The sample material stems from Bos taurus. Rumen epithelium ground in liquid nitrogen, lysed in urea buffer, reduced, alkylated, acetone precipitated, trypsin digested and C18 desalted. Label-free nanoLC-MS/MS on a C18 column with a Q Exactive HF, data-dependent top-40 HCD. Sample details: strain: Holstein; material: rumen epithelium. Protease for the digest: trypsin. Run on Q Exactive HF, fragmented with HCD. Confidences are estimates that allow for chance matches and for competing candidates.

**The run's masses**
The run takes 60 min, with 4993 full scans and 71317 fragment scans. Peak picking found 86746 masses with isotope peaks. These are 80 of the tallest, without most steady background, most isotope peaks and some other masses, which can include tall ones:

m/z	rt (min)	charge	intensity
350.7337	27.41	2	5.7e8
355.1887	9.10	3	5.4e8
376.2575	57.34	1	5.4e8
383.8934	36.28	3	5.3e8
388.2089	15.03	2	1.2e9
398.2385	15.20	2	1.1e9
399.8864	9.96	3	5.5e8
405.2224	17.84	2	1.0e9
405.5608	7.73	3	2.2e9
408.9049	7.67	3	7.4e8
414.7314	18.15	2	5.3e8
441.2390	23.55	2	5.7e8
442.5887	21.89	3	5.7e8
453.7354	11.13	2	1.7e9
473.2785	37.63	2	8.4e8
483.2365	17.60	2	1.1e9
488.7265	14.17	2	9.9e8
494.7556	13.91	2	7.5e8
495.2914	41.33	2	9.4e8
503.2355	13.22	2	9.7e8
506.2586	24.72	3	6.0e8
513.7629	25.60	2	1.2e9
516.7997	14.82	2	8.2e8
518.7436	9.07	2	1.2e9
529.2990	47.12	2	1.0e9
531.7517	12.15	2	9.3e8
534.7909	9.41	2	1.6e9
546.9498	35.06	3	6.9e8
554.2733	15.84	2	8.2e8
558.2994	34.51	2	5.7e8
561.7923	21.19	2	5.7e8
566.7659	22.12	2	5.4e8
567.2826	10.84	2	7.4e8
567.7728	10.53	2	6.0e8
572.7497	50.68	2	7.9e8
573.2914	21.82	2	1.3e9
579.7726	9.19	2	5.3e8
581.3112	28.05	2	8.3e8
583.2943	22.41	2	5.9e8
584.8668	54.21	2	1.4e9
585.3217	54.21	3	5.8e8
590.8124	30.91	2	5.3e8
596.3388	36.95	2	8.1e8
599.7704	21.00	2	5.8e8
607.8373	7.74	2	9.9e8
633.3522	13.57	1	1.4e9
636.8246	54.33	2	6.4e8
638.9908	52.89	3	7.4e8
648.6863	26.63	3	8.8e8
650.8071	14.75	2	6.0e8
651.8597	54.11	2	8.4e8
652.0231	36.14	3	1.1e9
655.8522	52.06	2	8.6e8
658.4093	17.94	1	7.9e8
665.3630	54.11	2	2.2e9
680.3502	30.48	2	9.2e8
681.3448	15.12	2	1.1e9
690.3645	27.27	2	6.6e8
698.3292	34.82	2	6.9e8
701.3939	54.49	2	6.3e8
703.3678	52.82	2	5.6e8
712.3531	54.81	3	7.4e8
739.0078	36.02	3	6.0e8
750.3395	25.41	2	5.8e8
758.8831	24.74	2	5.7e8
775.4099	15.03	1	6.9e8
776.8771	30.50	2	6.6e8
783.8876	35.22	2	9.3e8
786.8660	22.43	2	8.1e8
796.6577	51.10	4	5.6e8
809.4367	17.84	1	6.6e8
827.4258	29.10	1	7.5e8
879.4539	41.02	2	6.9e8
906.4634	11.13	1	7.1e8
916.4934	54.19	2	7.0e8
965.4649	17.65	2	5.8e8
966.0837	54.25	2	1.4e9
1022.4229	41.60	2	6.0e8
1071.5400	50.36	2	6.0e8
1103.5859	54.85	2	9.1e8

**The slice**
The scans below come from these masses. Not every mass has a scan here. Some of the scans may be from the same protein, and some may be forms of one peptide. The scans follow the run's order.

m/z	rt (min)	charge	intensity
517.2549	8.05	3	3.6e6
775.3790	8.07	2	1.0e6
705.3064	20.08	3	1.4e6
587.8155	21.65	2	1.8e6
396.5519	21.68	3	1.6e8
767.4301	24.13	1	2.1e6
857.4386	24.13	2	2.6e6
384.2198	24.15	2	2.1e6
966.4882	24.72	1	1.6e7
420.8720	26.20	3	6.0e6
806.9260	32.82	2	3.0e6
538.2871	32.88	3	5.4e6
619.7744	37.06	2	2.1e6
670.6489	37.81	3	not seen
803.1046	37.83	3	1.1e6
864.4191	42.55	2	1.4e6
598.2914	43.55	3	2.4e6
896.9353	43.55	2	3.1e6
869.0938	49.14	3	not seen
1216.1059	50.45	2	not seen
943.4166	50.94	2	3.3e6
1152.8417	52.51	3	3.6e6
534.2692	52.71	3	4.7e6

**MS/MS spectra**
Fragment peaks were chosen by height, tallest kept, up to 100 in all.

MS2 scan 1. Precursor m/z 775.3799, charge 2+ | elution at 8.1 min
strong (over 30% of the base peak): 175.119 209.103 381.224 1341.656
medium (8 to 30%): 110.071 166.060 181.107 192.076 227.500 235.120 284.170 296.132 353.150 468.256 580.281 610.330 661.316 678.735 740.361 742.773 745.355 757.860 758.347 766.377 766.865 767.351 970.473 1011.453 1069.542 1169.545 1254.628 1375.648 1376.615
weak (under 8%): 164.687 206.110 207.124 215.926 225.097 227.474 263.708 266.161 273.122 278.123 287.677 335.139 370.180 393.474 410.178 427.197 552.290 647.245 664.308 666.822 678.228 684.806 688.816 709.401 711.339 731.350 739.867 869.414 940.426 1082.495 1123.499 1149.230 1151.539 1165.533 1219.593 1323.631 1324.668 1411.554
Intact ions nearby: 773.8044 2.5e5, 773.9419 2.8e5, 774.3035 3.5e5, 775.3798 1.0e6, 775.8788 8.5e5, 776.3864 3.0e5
Identified fragments:
284.170 y2
381.224 y3
468.256 y4
610.330 y6
709.401 y7
869.414 y8
970.473 y9
1069.542 y10
1254.628 y12
1341.656 y13
739.867 y14++
209.103 b2
296.132 b3
353.150 b4
580.281 b6
940.426 b9
1011.453 b10
1082.495 b11
1169.545 b12
266.161 y2-H2O
1323.631 y13-H2O
731.350 y14-NH3++
278.123 b3-H2O
664.308 b7-NH3
1151.539 b12-H2O
181.107 a2
552.290 a6
766.377 p-H2O++
766.865 p-NH3++
207.124 int PH-CO
225.097 int HS
235.120 int PH
410.178 int HSGQ
110.071 H immonium
Match: AHSGQVTC(+57.02)VAASPHK
Assignment confidence: secure, 99%
Next best: none
Protein: Methylosome protein WDR77 (WDR77, Q5E9I7)

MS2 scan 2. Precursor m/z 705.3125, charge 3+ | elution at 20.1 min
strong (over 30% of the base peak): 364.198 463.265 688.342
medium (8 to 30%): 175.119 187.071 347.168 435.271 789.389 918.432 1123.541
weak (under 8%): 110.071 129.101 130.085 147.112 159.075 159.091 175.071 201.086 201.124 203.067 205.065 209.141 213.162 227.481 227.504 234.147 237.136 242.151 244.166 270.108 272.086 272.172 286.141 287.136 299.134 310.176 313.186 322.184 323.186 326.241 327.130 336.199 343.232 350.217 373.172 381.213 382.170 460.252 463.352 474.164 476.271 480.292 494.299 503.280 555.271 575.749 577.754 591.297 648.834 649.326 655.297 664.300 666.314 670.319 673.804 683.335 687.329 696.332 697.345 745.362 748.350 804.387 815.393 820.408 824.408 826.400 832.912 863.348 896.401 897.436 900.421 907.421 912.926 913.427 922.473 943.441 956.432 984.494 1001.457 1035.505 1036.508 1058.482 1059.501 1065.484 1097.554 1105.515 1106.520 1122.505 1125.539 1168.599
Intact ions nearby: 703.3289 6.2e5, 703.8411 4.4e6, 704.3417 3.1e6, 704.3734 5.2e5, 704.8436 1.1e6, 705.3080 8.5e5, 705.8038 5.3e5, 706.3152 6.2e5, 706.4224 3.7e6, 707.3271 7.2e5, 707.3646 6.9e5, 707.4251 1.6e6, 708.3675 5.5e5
Identified fragments:
147.112 y1
310.176 y2
555.271 y5
683.335 y6
577.754 y10++
804.387 y14++
832.912 y15++
912.926 y16++
956.432 y17++
203.067 b2
129.101 y1-H2O
130.085 y1-NH3
666.314 y6-NH3
824.408 y15-NH3++
272.086 b3-H2O
175.071 a2
Match: DSSC(+57.02)GIRPSPNMEQGSTYK
Assignment confidence: probable, 90%
Next best: none
Protein: Pleckstrin-2 (PLEK2, A0AAA9T259)

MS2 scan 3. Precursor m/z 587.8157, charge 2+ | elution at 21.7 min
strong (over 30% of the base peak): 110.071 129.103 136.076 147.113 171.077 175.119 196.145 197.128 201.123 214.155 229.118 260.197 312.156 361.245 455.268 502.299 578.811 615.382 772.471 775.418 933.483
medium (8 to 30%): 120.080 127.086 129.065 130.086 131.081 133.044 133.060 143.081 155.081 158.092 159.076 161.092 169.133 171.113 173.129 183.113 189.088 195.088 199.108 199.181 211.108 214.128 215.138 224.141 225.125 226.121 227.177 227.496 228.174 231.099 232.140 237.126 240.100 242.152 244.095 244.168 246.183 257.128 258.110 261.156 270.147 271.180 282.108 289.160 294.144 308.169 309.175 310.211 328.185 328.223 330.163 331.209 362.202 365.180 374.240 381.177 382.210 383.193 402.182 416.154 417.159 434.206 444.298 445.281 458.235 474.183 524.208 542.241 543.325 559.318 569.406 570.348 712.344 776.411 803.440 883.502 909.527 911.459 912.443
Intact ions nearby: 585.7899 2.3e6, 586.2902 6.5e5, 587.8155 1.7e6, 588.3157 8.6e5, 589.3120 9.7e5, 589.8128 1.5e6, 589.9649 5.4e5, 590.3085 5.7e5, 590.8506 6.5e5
Identified fragments:
147.113 y1
246.183 y2
374.240 y3
445.281 y4
502.299 y5
615.382 y6
775.418 y7
933.483 y9
242.152 b2
129.103 y1-H2O
130.086 y1-NH3
458.235 y9-H2O++
224.141 b2-H2O
225.125 b2-NH3
382.210 b4-H2O
383.193 b4-NH3
542.241 b5-H2O
712.344 b7-H2O
214.155 a2
271.180 a3
578.811 p-H2O++
402.182 int C(+57.02)LGA
133.044 C(cam) immonium
Match: QIGTC(+57.02)LGAQVK
Assignment confidence: secure, 99%
Next best: none
Protein: Lingual antimicrobial peptide (LAP, Q28880)

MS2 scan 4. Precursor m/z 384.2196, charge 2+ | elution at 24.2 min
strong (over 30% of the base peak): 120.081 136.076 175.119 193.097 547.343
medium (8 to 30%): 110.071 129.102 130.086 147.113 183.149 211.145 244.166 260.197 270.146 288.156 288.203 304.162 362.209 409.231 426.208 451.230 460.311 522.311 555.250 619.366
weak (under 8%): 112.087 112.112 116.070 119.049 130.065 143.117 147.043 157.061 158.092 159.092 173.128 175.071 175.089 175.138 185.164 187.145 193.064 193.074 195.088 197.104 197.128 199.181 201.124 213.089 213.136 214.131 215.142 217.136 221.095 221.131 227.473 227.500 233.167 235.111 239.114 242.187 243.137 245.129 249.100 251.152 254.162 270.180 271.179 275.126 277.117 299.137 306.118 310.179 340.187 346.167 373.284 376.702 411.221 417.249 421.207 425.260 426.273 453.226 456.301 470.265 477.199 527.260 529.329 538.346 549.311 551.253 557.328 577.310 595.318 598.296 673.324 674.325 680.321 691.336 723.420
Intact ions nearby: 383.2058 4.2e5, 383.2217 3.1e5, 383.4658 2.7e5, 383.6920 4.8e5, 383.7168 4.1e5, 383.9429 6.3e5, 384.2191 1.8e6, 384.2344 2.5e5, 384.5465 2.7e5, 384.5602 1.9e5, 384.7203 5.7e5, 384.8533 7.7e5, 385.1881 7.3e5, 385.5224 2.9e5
Identified fragments:
147.113 y1
260.197 y2
373.284 y3
460.311 y4
547.343 y5
221.095 b2
129.102 y1-H2O
130.086 y1-NH3
242.187 y2-H2O
529.329 y5-H2O
193.097 a2
270.146 int SSL-H2O
288.156 int SSL
136.076 Y immonium
Match: GYSSLLK
Assignment confidence: probable, 85%
Next best: other - outside chance, 15%
Protein: Probable ATP-dependent RNA helicase DDX5 (DDX5, Q3SYZ5)
Looks chimeric with: GRPDEFFER/3 at m/z 384.85, with y1 175.119, b2 214.131, y2 304.162, b4 426.208, y3 451.230, b5 555.250, y4 598.296

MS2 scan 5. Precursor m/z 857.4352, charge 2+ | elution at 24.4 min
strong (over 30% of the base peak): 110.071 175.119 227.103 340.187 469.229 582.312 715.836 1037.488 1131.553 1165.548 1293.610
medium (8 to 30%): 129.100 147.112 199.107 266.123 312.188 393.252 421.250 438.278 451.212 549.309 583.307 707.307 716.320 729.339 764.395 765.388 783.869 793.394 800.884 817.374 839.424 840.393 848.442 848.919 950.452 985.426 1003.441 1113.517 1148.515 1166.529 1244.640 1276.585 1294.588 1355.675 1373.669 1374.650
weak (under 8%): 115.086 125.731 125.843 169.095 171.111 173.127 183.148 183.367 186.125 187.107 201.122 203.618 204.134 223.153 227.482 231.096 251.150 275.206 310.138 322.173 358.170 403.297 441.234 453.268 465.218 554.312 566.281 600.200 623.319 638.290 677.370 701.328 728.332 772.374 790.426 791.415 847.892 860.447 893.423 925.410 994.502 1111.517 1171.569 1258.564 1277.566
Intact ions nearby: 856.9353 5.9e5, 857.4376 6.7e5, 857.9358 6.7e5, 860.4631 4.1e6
Identified fragments:
175.119 y1
764.395 y6
893.423 y7
1037.488 y9
1165.548 y10
1293.610 y11
715.836 y12++
772.374 y13++
800.884 y14++
171.111 b2
421.250 b4
549.309 b5
677.370 b6
950.452 b9
1148.515 y10-NH3
1276.585 y11-NH3
638.290 y11-H2O++
848.442 p-H2O++
848.919 p-NH3++
110.071 H immonium
Match: LGLHQQGSEPSYLER
Assignment confidence: secure, 99%
Next best: none
Protein: WD repeat-containing protein 18 (WDR18, Q3SZD4)

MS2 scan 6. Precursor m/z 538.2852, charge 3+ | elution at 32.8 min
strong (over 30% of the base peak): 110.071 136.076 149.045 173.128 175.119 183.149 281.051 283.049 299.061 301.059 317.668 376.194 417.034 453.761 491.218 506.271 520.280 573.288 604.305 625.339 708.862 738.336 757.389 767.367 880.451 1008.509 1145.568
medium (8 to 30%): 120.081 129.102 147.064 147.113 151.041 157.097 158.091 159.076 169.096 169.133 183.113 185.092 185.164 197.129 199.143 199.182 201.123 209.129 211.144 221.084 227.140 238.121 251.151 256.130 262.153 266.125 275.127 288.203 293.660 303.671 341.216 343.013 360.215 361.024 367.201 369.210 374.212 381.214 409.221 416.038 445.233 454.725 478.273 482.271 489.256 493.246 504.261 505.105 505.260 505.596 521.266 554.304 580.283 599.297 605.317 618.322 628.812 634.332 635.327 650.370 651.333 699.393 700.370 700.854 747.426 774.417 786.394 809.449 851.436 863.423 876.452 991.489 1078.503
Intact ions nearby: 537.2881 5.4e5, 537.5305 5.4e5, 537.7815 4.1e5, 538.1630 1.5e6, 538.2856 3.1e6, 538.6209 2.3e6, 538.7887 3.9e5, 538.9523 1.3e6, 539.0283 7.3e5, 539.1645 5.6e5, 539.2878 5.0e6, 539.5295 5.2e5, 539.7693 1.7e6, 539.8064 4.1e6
Identified fragments:
175.119 y1
376.194 y3
491.218 y4
604.305 y5
767.367 y6
880.451 y7
1008.509 y8
1145.568 y9
573.288 y9++
708.862 y12++
757.389 y13++
505.260 y13+++
197.129 b2
367.201 b7++
158.091 y1-NH3
863.423 y7-NH3
991.489 y8-NH3
169.133 a2
256.130 int PSA
369.210 int PSAI
409.221 int SAIH
506.271 int PSAIH
634.332 int PSAIHQ
110.071 H immonium
136.076 Y immonium
505.596 y13+++ 13C
Match: VPSAIHQLYLDSNR
Assignment confidence: secure, 99%
Next best: none
Protein: Prolargin (PRELP, Q9GKN8)
Looks chimeric with: HHITPLLSAVYEGHVSC(+57.02)VK/4 at m/z 537.53, with y1 147.113, b2 275.127, b4 489.256, y4 493.246, b6 699.393, y7 786.394, y9 1078.503

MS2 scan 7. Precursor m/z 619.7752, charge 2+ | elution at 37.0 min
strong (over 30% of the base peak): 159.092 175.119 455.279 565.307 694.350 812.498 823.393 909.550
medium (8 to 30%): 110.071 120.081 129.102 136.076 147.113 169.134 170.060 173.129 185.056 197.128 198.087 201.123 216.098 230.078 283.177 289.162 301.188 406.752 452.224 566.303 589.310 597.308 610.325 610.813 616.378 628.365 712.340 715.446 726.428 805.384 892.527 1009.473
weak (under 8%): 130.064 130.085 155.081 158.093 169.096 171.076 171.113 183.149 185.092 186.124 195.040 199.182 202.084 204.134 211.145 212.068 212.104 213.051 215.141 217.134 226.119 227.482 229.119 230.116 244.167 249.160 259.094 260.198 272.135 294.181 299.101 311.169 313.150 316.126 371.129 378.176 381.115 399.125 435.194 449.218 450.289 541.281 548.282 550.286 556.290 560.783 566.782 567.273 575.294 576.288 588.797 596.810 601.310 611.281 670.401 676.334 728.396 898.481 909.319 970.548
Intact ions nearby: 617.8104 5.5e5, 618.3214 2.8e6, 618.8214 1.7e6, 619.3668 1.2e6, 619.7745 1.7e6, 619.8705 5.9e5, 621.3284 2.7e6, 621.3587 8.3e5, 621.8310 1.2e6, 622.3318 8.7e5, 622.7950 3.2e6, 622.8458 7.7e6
Identified fragments:
175.119 y1
289.162 y2
452.224 y3
565.307 y4
694.350 y5
823.393 y6
1009.473 y7
230.078 b2
158.093 y1-NH3
272.135 y2-NH3
435.194 y3-NH3
548.282 y4-NH3
676.334 y5-H2O
805.384 y6-H2O
212.068 b2-H2O
213.051 b2-NH3
399.125 b3-NH3
202.084 a2
136.076 Y immonium
159.092 W immonium
Match: DNWEELYNR
Assignment confidence: secure, 99%
Next best: none
Protein: Aminopeptidase (NPEPPS, E1BP91)

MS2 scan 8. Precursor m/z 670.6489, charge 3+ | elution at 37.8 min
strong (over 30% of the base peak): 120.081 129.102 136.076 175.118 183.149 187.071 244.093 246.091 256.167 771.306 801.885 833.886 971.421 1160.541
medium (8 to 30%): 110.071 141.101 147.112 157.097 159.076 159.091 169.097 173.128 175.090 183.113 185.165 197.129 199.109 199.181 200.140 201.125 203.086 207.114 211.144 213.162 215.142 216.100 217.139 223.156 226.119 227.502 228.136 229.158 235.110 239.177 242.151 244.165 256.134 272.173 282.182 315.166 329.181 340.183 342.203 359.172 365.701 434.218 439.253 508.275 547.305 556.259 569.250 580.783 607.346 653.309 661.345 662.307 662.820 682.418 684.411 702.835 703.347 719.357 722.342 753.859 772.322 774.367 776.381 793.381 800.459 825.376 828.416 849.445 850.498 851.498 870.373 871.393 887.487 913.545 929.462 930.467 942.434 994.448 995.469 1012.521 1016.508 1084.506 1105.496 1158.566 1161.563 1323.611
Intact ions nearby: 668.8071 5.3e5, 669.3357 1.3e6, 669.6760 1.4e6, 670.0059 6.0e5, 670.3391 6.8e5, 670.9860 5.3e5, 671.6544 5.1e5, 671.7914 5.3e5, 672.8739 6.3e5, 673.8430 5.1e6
Identified fragments:
175.118 y1
434.218 y3
547.305 y4
828.416 y7
929.462 y8
1016.508 y9
1160.541 y11
580.783 y11++
1323.611 y12
662.307 y12++
246.091 b2
359.172 b3
994.448 b9
653.309 y12-H2O++
774.367 y14-NH3++
556.259 b5-H2O
315.166 int NLS
329.181 int LSQ
110.071 H immonium
136.076 Y immonium
Match: MNLSQLYGSSTSGHIVC(+57.02)R
Assignment confidence: probable, 90%
Next best: none
Protein: Nucleoporin 160 (NUP160, F1MZR0)

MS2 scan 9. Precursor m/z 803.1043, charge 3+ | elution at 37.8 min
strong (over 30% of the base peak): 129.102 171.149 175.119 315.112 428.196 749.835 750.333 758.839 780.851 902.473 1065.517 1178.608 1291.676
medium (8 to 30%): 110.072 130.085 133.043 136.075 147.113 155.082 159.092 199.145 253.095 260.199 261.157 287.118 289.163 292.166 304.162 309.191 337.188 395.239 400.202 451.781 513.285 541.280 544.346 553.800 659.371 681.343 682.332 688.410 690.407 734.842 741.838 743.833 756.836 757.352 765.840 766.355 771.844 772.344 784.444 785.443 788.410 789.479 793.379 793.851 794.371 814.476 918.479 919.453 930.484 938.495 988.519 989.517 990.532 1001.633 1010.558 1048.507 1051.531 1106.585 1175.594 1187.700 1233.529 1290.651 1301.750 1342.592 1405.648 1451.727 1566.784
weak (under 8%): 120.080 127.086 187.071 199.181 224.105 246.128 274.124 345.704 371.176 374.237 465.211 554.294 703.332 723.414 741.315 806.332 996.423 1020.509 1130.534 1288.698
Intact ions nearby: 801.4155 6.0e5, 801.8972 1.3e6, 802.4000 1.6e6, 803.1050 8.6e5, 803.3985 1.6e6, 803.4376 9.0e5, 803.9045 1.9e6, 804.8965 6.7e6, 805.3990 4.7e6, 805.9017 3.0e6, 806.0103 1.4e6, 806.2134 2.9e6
Identified fragments:
147.113 y1
261.157 y2
374.237 y3
723.414 y6
938.495 y8
1106.585 y10
553.800 y10++
690.407 b6
345.704 b6++
789.479 b7
395.239 b7++
451.781 b8++
1001.633 b9
1187.700 b11
1301.750 b12
129.102 y1-H2O
130.085 y1-NH3
337.188 b6-NH3++
110.072 H immonium
136.075 Y immonium
Match: RPHLSVVLVGENPASQSYVLNK
Assignment confidence: secure, 98%
Next best: none
Protein: Bifunctional methylenetetrahydrofolate dehydrogenase/cyclohydrolase, mitochondrial (MTHFD2, Q0P5C2)
Looks chimeric with: GPC(+57.02)IIYNEDNGIIK/2 at m/z 803.40, with b2 155.082, y2 260.199, b3 315.112, b4 428.196, b5 541.280, y5 544.346, y6 659.371, y10 1178.608, b11 1233.529, y12 1451.727

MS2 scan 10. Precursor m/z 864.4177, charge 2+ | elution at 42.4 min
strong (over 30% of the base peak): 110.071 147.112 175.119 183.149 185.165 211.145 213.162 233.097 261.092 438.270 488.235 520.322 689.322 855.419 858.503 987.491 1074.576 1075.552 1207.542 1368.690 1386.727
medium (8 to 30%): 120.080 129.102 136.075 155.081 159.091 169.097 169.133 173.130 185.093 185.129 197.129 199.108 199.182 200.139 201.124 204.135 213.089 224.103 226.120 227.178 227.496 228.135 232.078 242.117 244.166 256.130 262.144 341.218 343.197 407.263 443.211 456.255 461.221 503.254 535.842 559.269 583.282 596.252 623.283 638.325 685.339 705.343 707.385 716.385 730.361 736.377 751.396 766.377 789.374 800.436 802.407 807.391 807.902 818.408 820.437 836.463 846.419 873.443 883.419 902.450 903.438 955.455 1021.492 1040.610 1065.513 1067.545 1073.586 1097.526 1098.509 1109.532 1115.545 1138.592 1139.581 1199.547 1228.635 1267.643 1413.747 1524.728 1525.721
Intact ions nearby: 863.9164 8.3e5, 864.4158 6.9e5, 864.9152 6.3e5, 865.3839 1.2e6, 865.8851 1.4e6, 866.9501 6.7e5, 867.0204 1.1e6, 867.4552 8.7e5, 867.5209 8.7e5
Identified fragments:
147.112 y1
456.255 y4
1067.545 y9
1138.592 y10
1267.643 y11
1368.690 y12
261.092 b2
129.102 y1-H2O
233.097 a2
855.419 p-H2O++
110.071 H immonium
120.080 F immonium
136.075 Y immonium
Match: EMVTEASTYLFHATK
Assignment confidence: secure, 98%
Next best: none
Protein: Calcium-activated chloride channel regulator 1 (P54281)

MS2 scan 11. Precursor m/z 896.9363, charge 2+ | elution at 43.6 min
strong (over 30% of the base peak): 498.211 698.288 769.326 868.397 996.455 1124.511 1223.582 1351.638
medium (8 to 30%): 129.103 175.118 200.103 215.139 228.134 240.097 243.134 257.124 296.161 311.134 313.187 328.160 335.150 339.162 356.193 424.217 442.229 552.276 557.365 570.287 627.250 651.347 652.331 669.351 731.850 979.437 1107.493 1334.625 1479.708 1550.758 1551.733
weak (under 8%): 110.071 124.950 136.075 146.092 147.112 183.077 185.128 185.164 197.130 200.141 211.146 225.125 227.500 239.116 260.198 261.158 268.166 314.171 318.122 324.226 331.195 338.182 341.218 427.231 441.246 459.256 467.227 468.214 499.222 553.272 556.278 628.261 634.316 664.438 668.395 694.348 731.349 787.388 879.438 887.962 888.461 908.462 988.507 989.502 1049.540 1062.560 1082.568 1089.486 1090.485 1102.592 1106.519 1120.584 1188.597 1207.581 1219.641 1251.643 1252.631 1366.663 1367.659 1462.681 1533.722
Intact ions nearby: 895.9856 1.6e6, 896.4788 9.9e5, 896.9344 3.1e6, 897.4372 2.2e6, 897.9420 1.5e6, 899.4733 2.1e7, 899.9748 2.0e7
Identified fragments:
175.118 y1
335.150 y2
498.211 y3
627.250 y4
698.288 y5
769.326 y6
868.397 y7
996.455 y8
1124.511 y9
1223.582 y10
1351.638 y11
1479.708 y12
243.134 b2
314.171 b3
442.229 b4
570.287 b5
669.351 b6
318.122 y2-NH3
979.437 y8-NH3
1107.493 y9-NH3
1334.625 y11-NH3
1462.681 y12-NH3
731.349 y12-H2O++
731.850 y12-NH3++
1533.722 y13-NH3
225.125 b2-H2O
296.161 b3-H2O
424.217 b4-H2O
552.276 b5-H2O
651.347 b6-H2O
652.331 b6-NH3
215.139 a2
185.128 int LA
200.103 int AQ
200.141 int QV-CO
228.134 int QV
257.124 int QQ
313.187 int LAQ
328.160 int AQQ
356.193 int QQV
427.231 int AQQV
441.246 int LAQQ
136.075 Y immonium
Match: ELAQQVQQVAAEYC(+57.02)R
Assignment confidence: secure, 99%
Next best: none
Protein: Probable ATP-dependent RNA helicase DDX5 (DDX5, Q3SYZ5)

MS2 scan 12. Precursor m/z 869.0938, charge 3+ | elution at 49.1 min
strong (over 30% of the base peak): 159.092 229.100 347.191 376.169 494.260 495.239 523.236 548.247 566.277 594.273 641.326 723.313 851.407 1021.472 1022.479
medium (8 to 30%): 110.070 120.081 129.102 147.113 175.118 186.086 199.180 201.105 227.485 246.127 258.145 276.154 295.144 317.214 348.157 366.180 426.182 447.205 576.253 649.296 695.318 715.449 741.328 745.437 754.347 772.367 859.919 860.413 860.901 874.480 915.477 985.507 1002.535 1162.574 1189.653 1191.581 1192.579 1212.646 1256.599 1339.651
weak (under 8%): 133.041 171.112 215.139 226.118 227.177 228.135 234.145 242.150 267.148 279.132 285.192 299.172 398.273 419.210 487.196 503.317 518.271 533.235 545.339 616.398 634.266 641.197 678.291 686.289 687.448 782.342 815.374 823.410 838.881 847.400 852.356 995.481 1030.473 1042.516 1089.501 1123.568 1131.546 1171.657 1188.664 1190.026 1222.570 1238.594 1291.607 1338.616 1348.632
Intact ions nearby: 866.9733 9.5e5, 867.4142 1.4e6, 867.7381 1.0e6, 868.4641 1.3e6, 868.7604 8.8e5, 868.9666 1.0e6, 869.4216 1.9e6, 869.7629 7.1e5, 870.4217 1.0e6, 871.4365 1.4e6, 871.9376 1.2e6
Identified fragments:
147.113 y1
317.214 y3
503.317 y5
616.398 y6
745.437 y7
874.480 y8
1002.535 y9
1162.574 y10
1348.632 y11
227.177 b2
1256.599 b11
129.102 y1-H2O
398.273 y4-H2O
985.507 y9-NH3
1238.594 b11-H2O
199.180 a2
133.041 C(cam) immonium
159.092 W immonium
Match: LLKPEC(+57.02)ALDESWC(+57.02)QEELSVAVK picked at isotope +1
Assignment confidence: probable, 90%
Next best: none
Protein: Stalled ribosome sensor GCN1 (GCN1, A0A3Q1N191)

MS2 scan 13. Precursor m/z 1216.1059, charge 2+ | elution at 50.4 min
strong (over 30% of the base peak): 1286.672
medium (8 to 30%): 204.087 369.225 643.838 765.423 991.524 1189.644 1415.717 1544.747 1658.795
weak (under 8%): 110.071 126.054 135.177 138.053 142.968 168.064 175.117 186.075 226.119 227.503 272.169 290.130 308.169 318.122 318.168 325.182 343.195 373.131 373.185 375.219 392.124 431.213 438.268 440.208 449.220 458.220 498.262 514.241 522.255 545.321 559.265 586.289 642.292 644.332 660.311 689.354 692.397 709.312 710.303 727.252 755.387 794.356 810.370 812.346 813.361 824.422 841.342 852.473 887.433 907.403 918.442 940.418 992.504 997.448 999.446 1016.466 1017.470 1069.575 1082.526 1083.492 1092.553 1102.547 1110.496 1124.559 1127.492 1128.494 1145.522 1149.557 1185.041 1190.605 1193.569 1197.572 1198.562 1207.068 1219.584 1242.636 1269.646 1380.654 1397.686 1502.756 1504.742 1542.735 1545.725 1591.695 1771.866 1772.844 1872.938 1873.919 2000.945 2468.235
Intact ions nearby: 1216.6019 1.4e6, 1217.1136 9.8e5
Identified fragments:
175.117 y1
272.169 y2
369.225 y3
498.262 y4
765.423 y7
991.524 y9
1092.553 y10
1189.644 y11
1286.672 y12
643.838 y12++
1415.717 y13
1544.747 y14
1658.795 y15
1771.866 y16
1872.938 y17
2000.945 y18
318.122 b2
431.213 b3
559.265 b4
660.311 b5
887.433 b7
1016.466 b8
1145.522 b9
1269.646 y12-NH3
1397.686 y13-H2O
992.504 y18-NH3++
642.292 b5-H2O
755.387 b6-H2O
999.446 b8-NH3
1127.492 b9-H2O
1128.494 b9-NH3
290.130 a2
1207.068 p-H2O++
325.182 int LQT-H2O
343.195 int LQT
373.131 int NEE
373.185 int MLQ
458.220 int TLNE
522.255 int PPTPE
Match: WMLQTLNEEPPTPEPAVEPPR
Assignment confidence: secure, 99%
Next best: none
Protein: Thioredoxin domain-containing protein 5 (TXNDC5, A0A3Q1LUG9)

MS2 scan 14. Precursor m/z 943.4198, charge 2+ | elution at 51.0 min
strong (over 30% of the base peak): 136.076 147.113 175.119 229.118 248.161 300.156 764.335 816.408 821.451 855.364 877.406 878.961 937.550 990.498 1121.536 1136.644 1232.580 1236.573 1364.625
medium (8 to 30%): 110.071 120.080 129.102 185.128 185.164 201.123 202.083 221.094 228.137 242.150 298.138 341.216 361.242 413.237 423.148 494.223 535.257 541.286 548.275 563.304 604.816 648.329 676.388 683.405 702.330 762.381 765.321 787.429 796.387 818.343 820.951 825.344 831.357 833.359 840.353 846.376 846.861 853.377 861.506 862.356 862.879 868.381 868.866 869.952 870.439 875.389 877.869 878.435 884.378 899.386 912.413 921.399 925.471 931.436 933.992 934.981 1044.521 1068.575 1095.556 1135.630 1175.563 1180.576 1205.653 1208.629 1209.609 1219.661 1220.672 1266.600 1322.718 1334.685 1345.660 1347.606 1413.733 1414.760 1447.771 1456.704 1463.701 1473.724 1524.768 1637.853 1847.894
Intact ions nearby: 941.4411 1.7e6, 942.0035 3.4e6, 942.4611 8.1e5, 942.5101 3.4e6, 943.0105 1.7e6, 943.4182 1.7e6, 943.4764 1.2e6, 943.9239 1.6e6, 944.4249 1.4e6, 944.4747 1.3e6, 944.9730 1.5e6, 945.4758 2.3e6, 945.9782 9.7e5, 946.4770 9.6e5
Identified fragments:
175.119 y1
764.335 y7
877.406 y8
990.498 y9
1121.536 y10
1236.573 y11
1364.625 y12
1463.701 y13
221.094 b2
423.148 b4
1347.606 y12-NH3
853.377 y16-NH3++
136.076 Y immonium
Match: YGSDVQDMILSNAMADR
Assignment confidence: secure, 99%
Next best: none
Protein: Stalled ribosome sensor GCN1 (GCN1, A0A3Q1N191)
Looks chimeric with: DLAIQLGMLDPAEKDEK/2 at m/z 943.47, with y1 147.113, b2 229.118, b3 300.156, b4 413.237, y7 816.408, y8 931.436, y9 1044.521, y10 1175.563, y11 1232.580, y12 1345.660, y13 1473.724

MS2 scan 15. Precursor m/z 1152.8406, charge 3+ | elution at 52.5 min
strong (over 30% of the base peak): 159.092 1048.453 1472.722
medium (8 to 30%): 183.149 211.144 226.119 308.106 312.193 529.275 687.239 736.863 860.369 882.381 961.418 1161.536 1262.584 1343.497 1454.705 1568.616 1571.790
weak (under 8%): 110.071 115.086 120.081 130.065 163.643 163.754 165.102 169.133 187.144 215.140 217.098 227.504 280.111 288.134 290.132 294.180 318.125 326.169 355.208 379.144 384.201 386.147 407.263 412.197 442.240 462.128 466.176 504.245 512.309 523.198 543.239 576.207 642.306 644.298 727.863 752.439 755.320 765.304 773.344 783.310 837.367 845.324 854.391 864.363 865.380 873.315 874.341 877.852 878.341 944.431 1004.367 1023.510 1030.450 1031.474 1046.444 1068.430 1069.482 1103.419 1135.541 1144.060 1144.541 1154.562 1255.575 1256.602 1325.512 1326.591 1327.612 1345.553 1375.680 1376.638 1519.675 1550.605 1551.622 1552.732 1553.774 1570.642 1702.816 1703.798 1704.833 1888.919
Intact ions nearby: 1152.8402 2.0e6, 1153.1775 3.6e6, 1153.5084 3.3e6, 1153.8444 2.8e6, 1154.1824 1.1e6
Identified fragments:
355.208 y3
442.240 y4
529.275 y5
644.298 y6
773.344 y7
860.369 y8
961.418 y9
1048.453 y10
1161.536 y11
1262.584 y12
1375.680 y13
1472.722 y14
736.863 y14++
1571.790 y15
1702.816 y16
1888.919 y17
308.106 b2
379.144 b3
466.176 b4
523.198 b5
783.310 b7
882.381 b8
1068.430 b10
1343.497 b12
1568.616 b14
755.320 y7-H2O
1030.450 y10-H2O
1454.705 y14-H2O
727.863 y14-H2O++
1553.774 y15-H2O
765.304 b7-H2O
864.363 b8-H2O
1325.512 b12-H2O
1550.605 b14-H2O
280.111 a2
854.391 a8
183.149 int PI-CO
187.144 int IT-CO
211.144 int PI
215.140 int IT
226.119 int PQ
290.132 int WM-CO
294.180 int PIT-H2O
312.193 int PIT
318.125 int WM
386.147 int C(+57.02)PQ
412.197 int PQW
462.128 int GEDC(+57.02)
512.309 int PITIS
543.239 int PQWM
642.306 int PQWMV
110.071 H immonium
120.081 F immonium
159.092 W immonium
Match: FC(+57.02)ASGPYVGEDC(+57.02)PQWMVPITISTSEDSSHAK
Assignment confidence: secure, 99%
Next best: none
Protein: Aminopeptidase (NPEPPS, E1BP91)

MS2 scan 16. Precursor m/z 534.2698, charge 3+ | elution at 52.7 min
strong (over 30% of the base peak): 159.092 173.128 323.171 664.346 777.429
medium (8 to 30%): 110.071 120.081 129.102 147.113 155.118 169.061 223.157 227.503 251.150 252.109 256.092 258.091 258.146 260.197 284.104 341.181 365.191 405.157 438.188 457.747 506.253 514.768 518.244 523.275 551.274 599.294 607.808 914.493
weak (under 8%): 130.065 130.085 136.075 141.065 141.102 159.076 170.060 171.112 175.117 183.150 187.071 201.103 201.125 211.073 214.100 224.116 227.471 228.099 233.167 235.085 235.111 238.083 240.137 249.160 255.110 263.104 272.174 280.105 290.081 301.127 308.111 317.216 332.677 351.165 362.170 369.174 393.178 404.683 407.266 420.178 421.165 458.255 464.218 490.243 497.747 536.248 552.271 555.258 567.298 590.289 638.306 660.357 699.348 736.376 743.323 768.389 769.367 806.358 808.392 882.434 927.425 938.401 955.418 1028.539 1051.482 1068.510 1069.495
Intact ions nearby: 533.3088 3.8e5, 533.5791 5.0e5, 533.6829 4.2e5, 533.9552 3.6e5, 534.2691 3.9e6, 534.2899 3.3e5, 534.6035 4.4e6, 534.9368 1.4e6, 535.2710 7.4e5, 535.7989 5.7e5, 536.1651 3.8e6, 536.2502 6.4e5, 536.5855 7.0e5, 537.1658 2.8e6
Identified fragments:
147.113 y1
260.197 y2
407.266 y3
567.298 y4
664.346 y5
332.677 y5++
777.429 y6
914.493 y7
457.747 y7++
1028.539 y8
514.768 y8++
607.808 y9++
736.376 y12++
187.071 b2
129.102 y1-H2O
130.085 y1-NH3
506.253 y8-NH3++
599.294 y9-NH3++
699.348 y11-NH3++
169.061 b2-H2O
256.092 b3-H2O
369.174 b4-H2O
555.258 b5-H2O
806.358 b7-H2O
159.076 a2
173.128 int SI-CO
201.125 int SI
224.116 int NH-CO
251.150 int HL
252.109 int NH
258.091 int PC(+57.02)
258.146 int GSI
301.127 int WN
365.191 int NHL
405.157 int PC(+57.02)F
438.188 int WNH
518.244 int LPC(+57.02)F
551.274 int IWNH
110.071 H immonium
120.081 F immonium
159.092 W immonium
Match: EGSIWNHLPC(+57.02)FLK
Assignment confidence: secure, 99%
Next best: none
Protein: LMAN2 protein (LMAN2, A6QP36)

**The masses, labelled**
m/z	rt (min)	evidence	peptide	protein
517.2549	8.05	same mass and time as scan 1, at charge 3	AHSGQVTC(+57.02)VAASPHK	WDR77
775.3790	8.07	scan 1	AHSGQVTC(+57.02)VAASPHK	WDR77
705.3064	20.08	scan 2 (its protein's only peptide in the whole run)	DSSC(+57.02)GIRPSPNMEQGSTYK	PLEK2 (rests on one peptide)
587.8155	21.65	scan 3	QIGTC(+57.02)LGAQVK	LAP
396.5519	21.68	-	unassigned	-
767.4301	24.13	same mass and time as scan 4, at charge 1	GYSSLLK	DDX5
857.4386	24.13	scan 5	LGLHQQGSEPSYLER	WDR18
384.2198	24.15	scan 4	GYSSLLK	DDX5
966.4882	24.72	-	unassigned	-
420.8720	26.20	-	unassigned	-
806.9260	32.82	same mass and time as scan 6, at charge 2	VPSAIHQLYLDSNR	PRELP
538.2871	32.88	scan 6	VPSAIHQLYLDSNR	PRELP
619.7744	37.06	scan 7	DNWEELYNR	NPEPPS
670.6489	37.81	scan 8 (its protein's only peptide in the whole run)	MNLSQLYGSSTSGHIVC(+57.02)R	NUP160 (rests on one peptide)
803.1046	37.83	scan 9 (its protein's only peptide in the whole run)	RPHLSVVLVGENPASQSYVLNK	MTHFD2 (rests on one peptide)
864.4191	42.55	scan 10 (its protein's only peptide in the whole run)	EMVTEASTYLFHATK	Calcium-activated chloride channel regulator 1 (P54281) (rests on one peptide)
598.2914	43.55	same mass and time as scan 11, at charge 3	ELAQQVQQVAAEYC(+57.02)R	DDX5
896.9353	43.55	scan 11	ELAQQVQQVAAEYC(+57.02)R	DDX5
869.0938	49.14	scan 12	LLKPEC(+57.02)ALDESWC(+57.02)QEELSVAVK picked at isotope +1	GCN1
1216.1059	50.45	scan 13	WMLQTLNEEPPTPEPAVEPPR	TXNDC5
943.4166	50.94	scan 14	YGSDVQDMILSNAMADR	GCN1
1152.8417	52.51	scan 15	FC(+57.02)ASGPYVGEDC(+57.02)PQWMVPITISTSEDSSHAK	NPEPPS
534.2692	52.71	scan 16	EGSIWNHLPC(+57.02)FLK	LMAN2

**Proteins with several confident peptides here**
- Scans 4 and 11: 2 peptides of Probable ATP-dependent RNA helicase DDX5 (DDX5, Q3SYZ5). These scans cover residues 235-249 and 574-580 of its 671 residues.
- Scans 7 and 15: 2 peptides of Aminopeptidase (NPEPPS, E1BP91). These scans cover residues 528-558 and 835-843 of its 921 residues.
- Scans 12 and 14: 2 peptides of Stalled ribosome sensor GCN1 (GCN1, A0A3Q1N191). These scans cover residues 941-962 and 2519-2535 of its 2685 residues.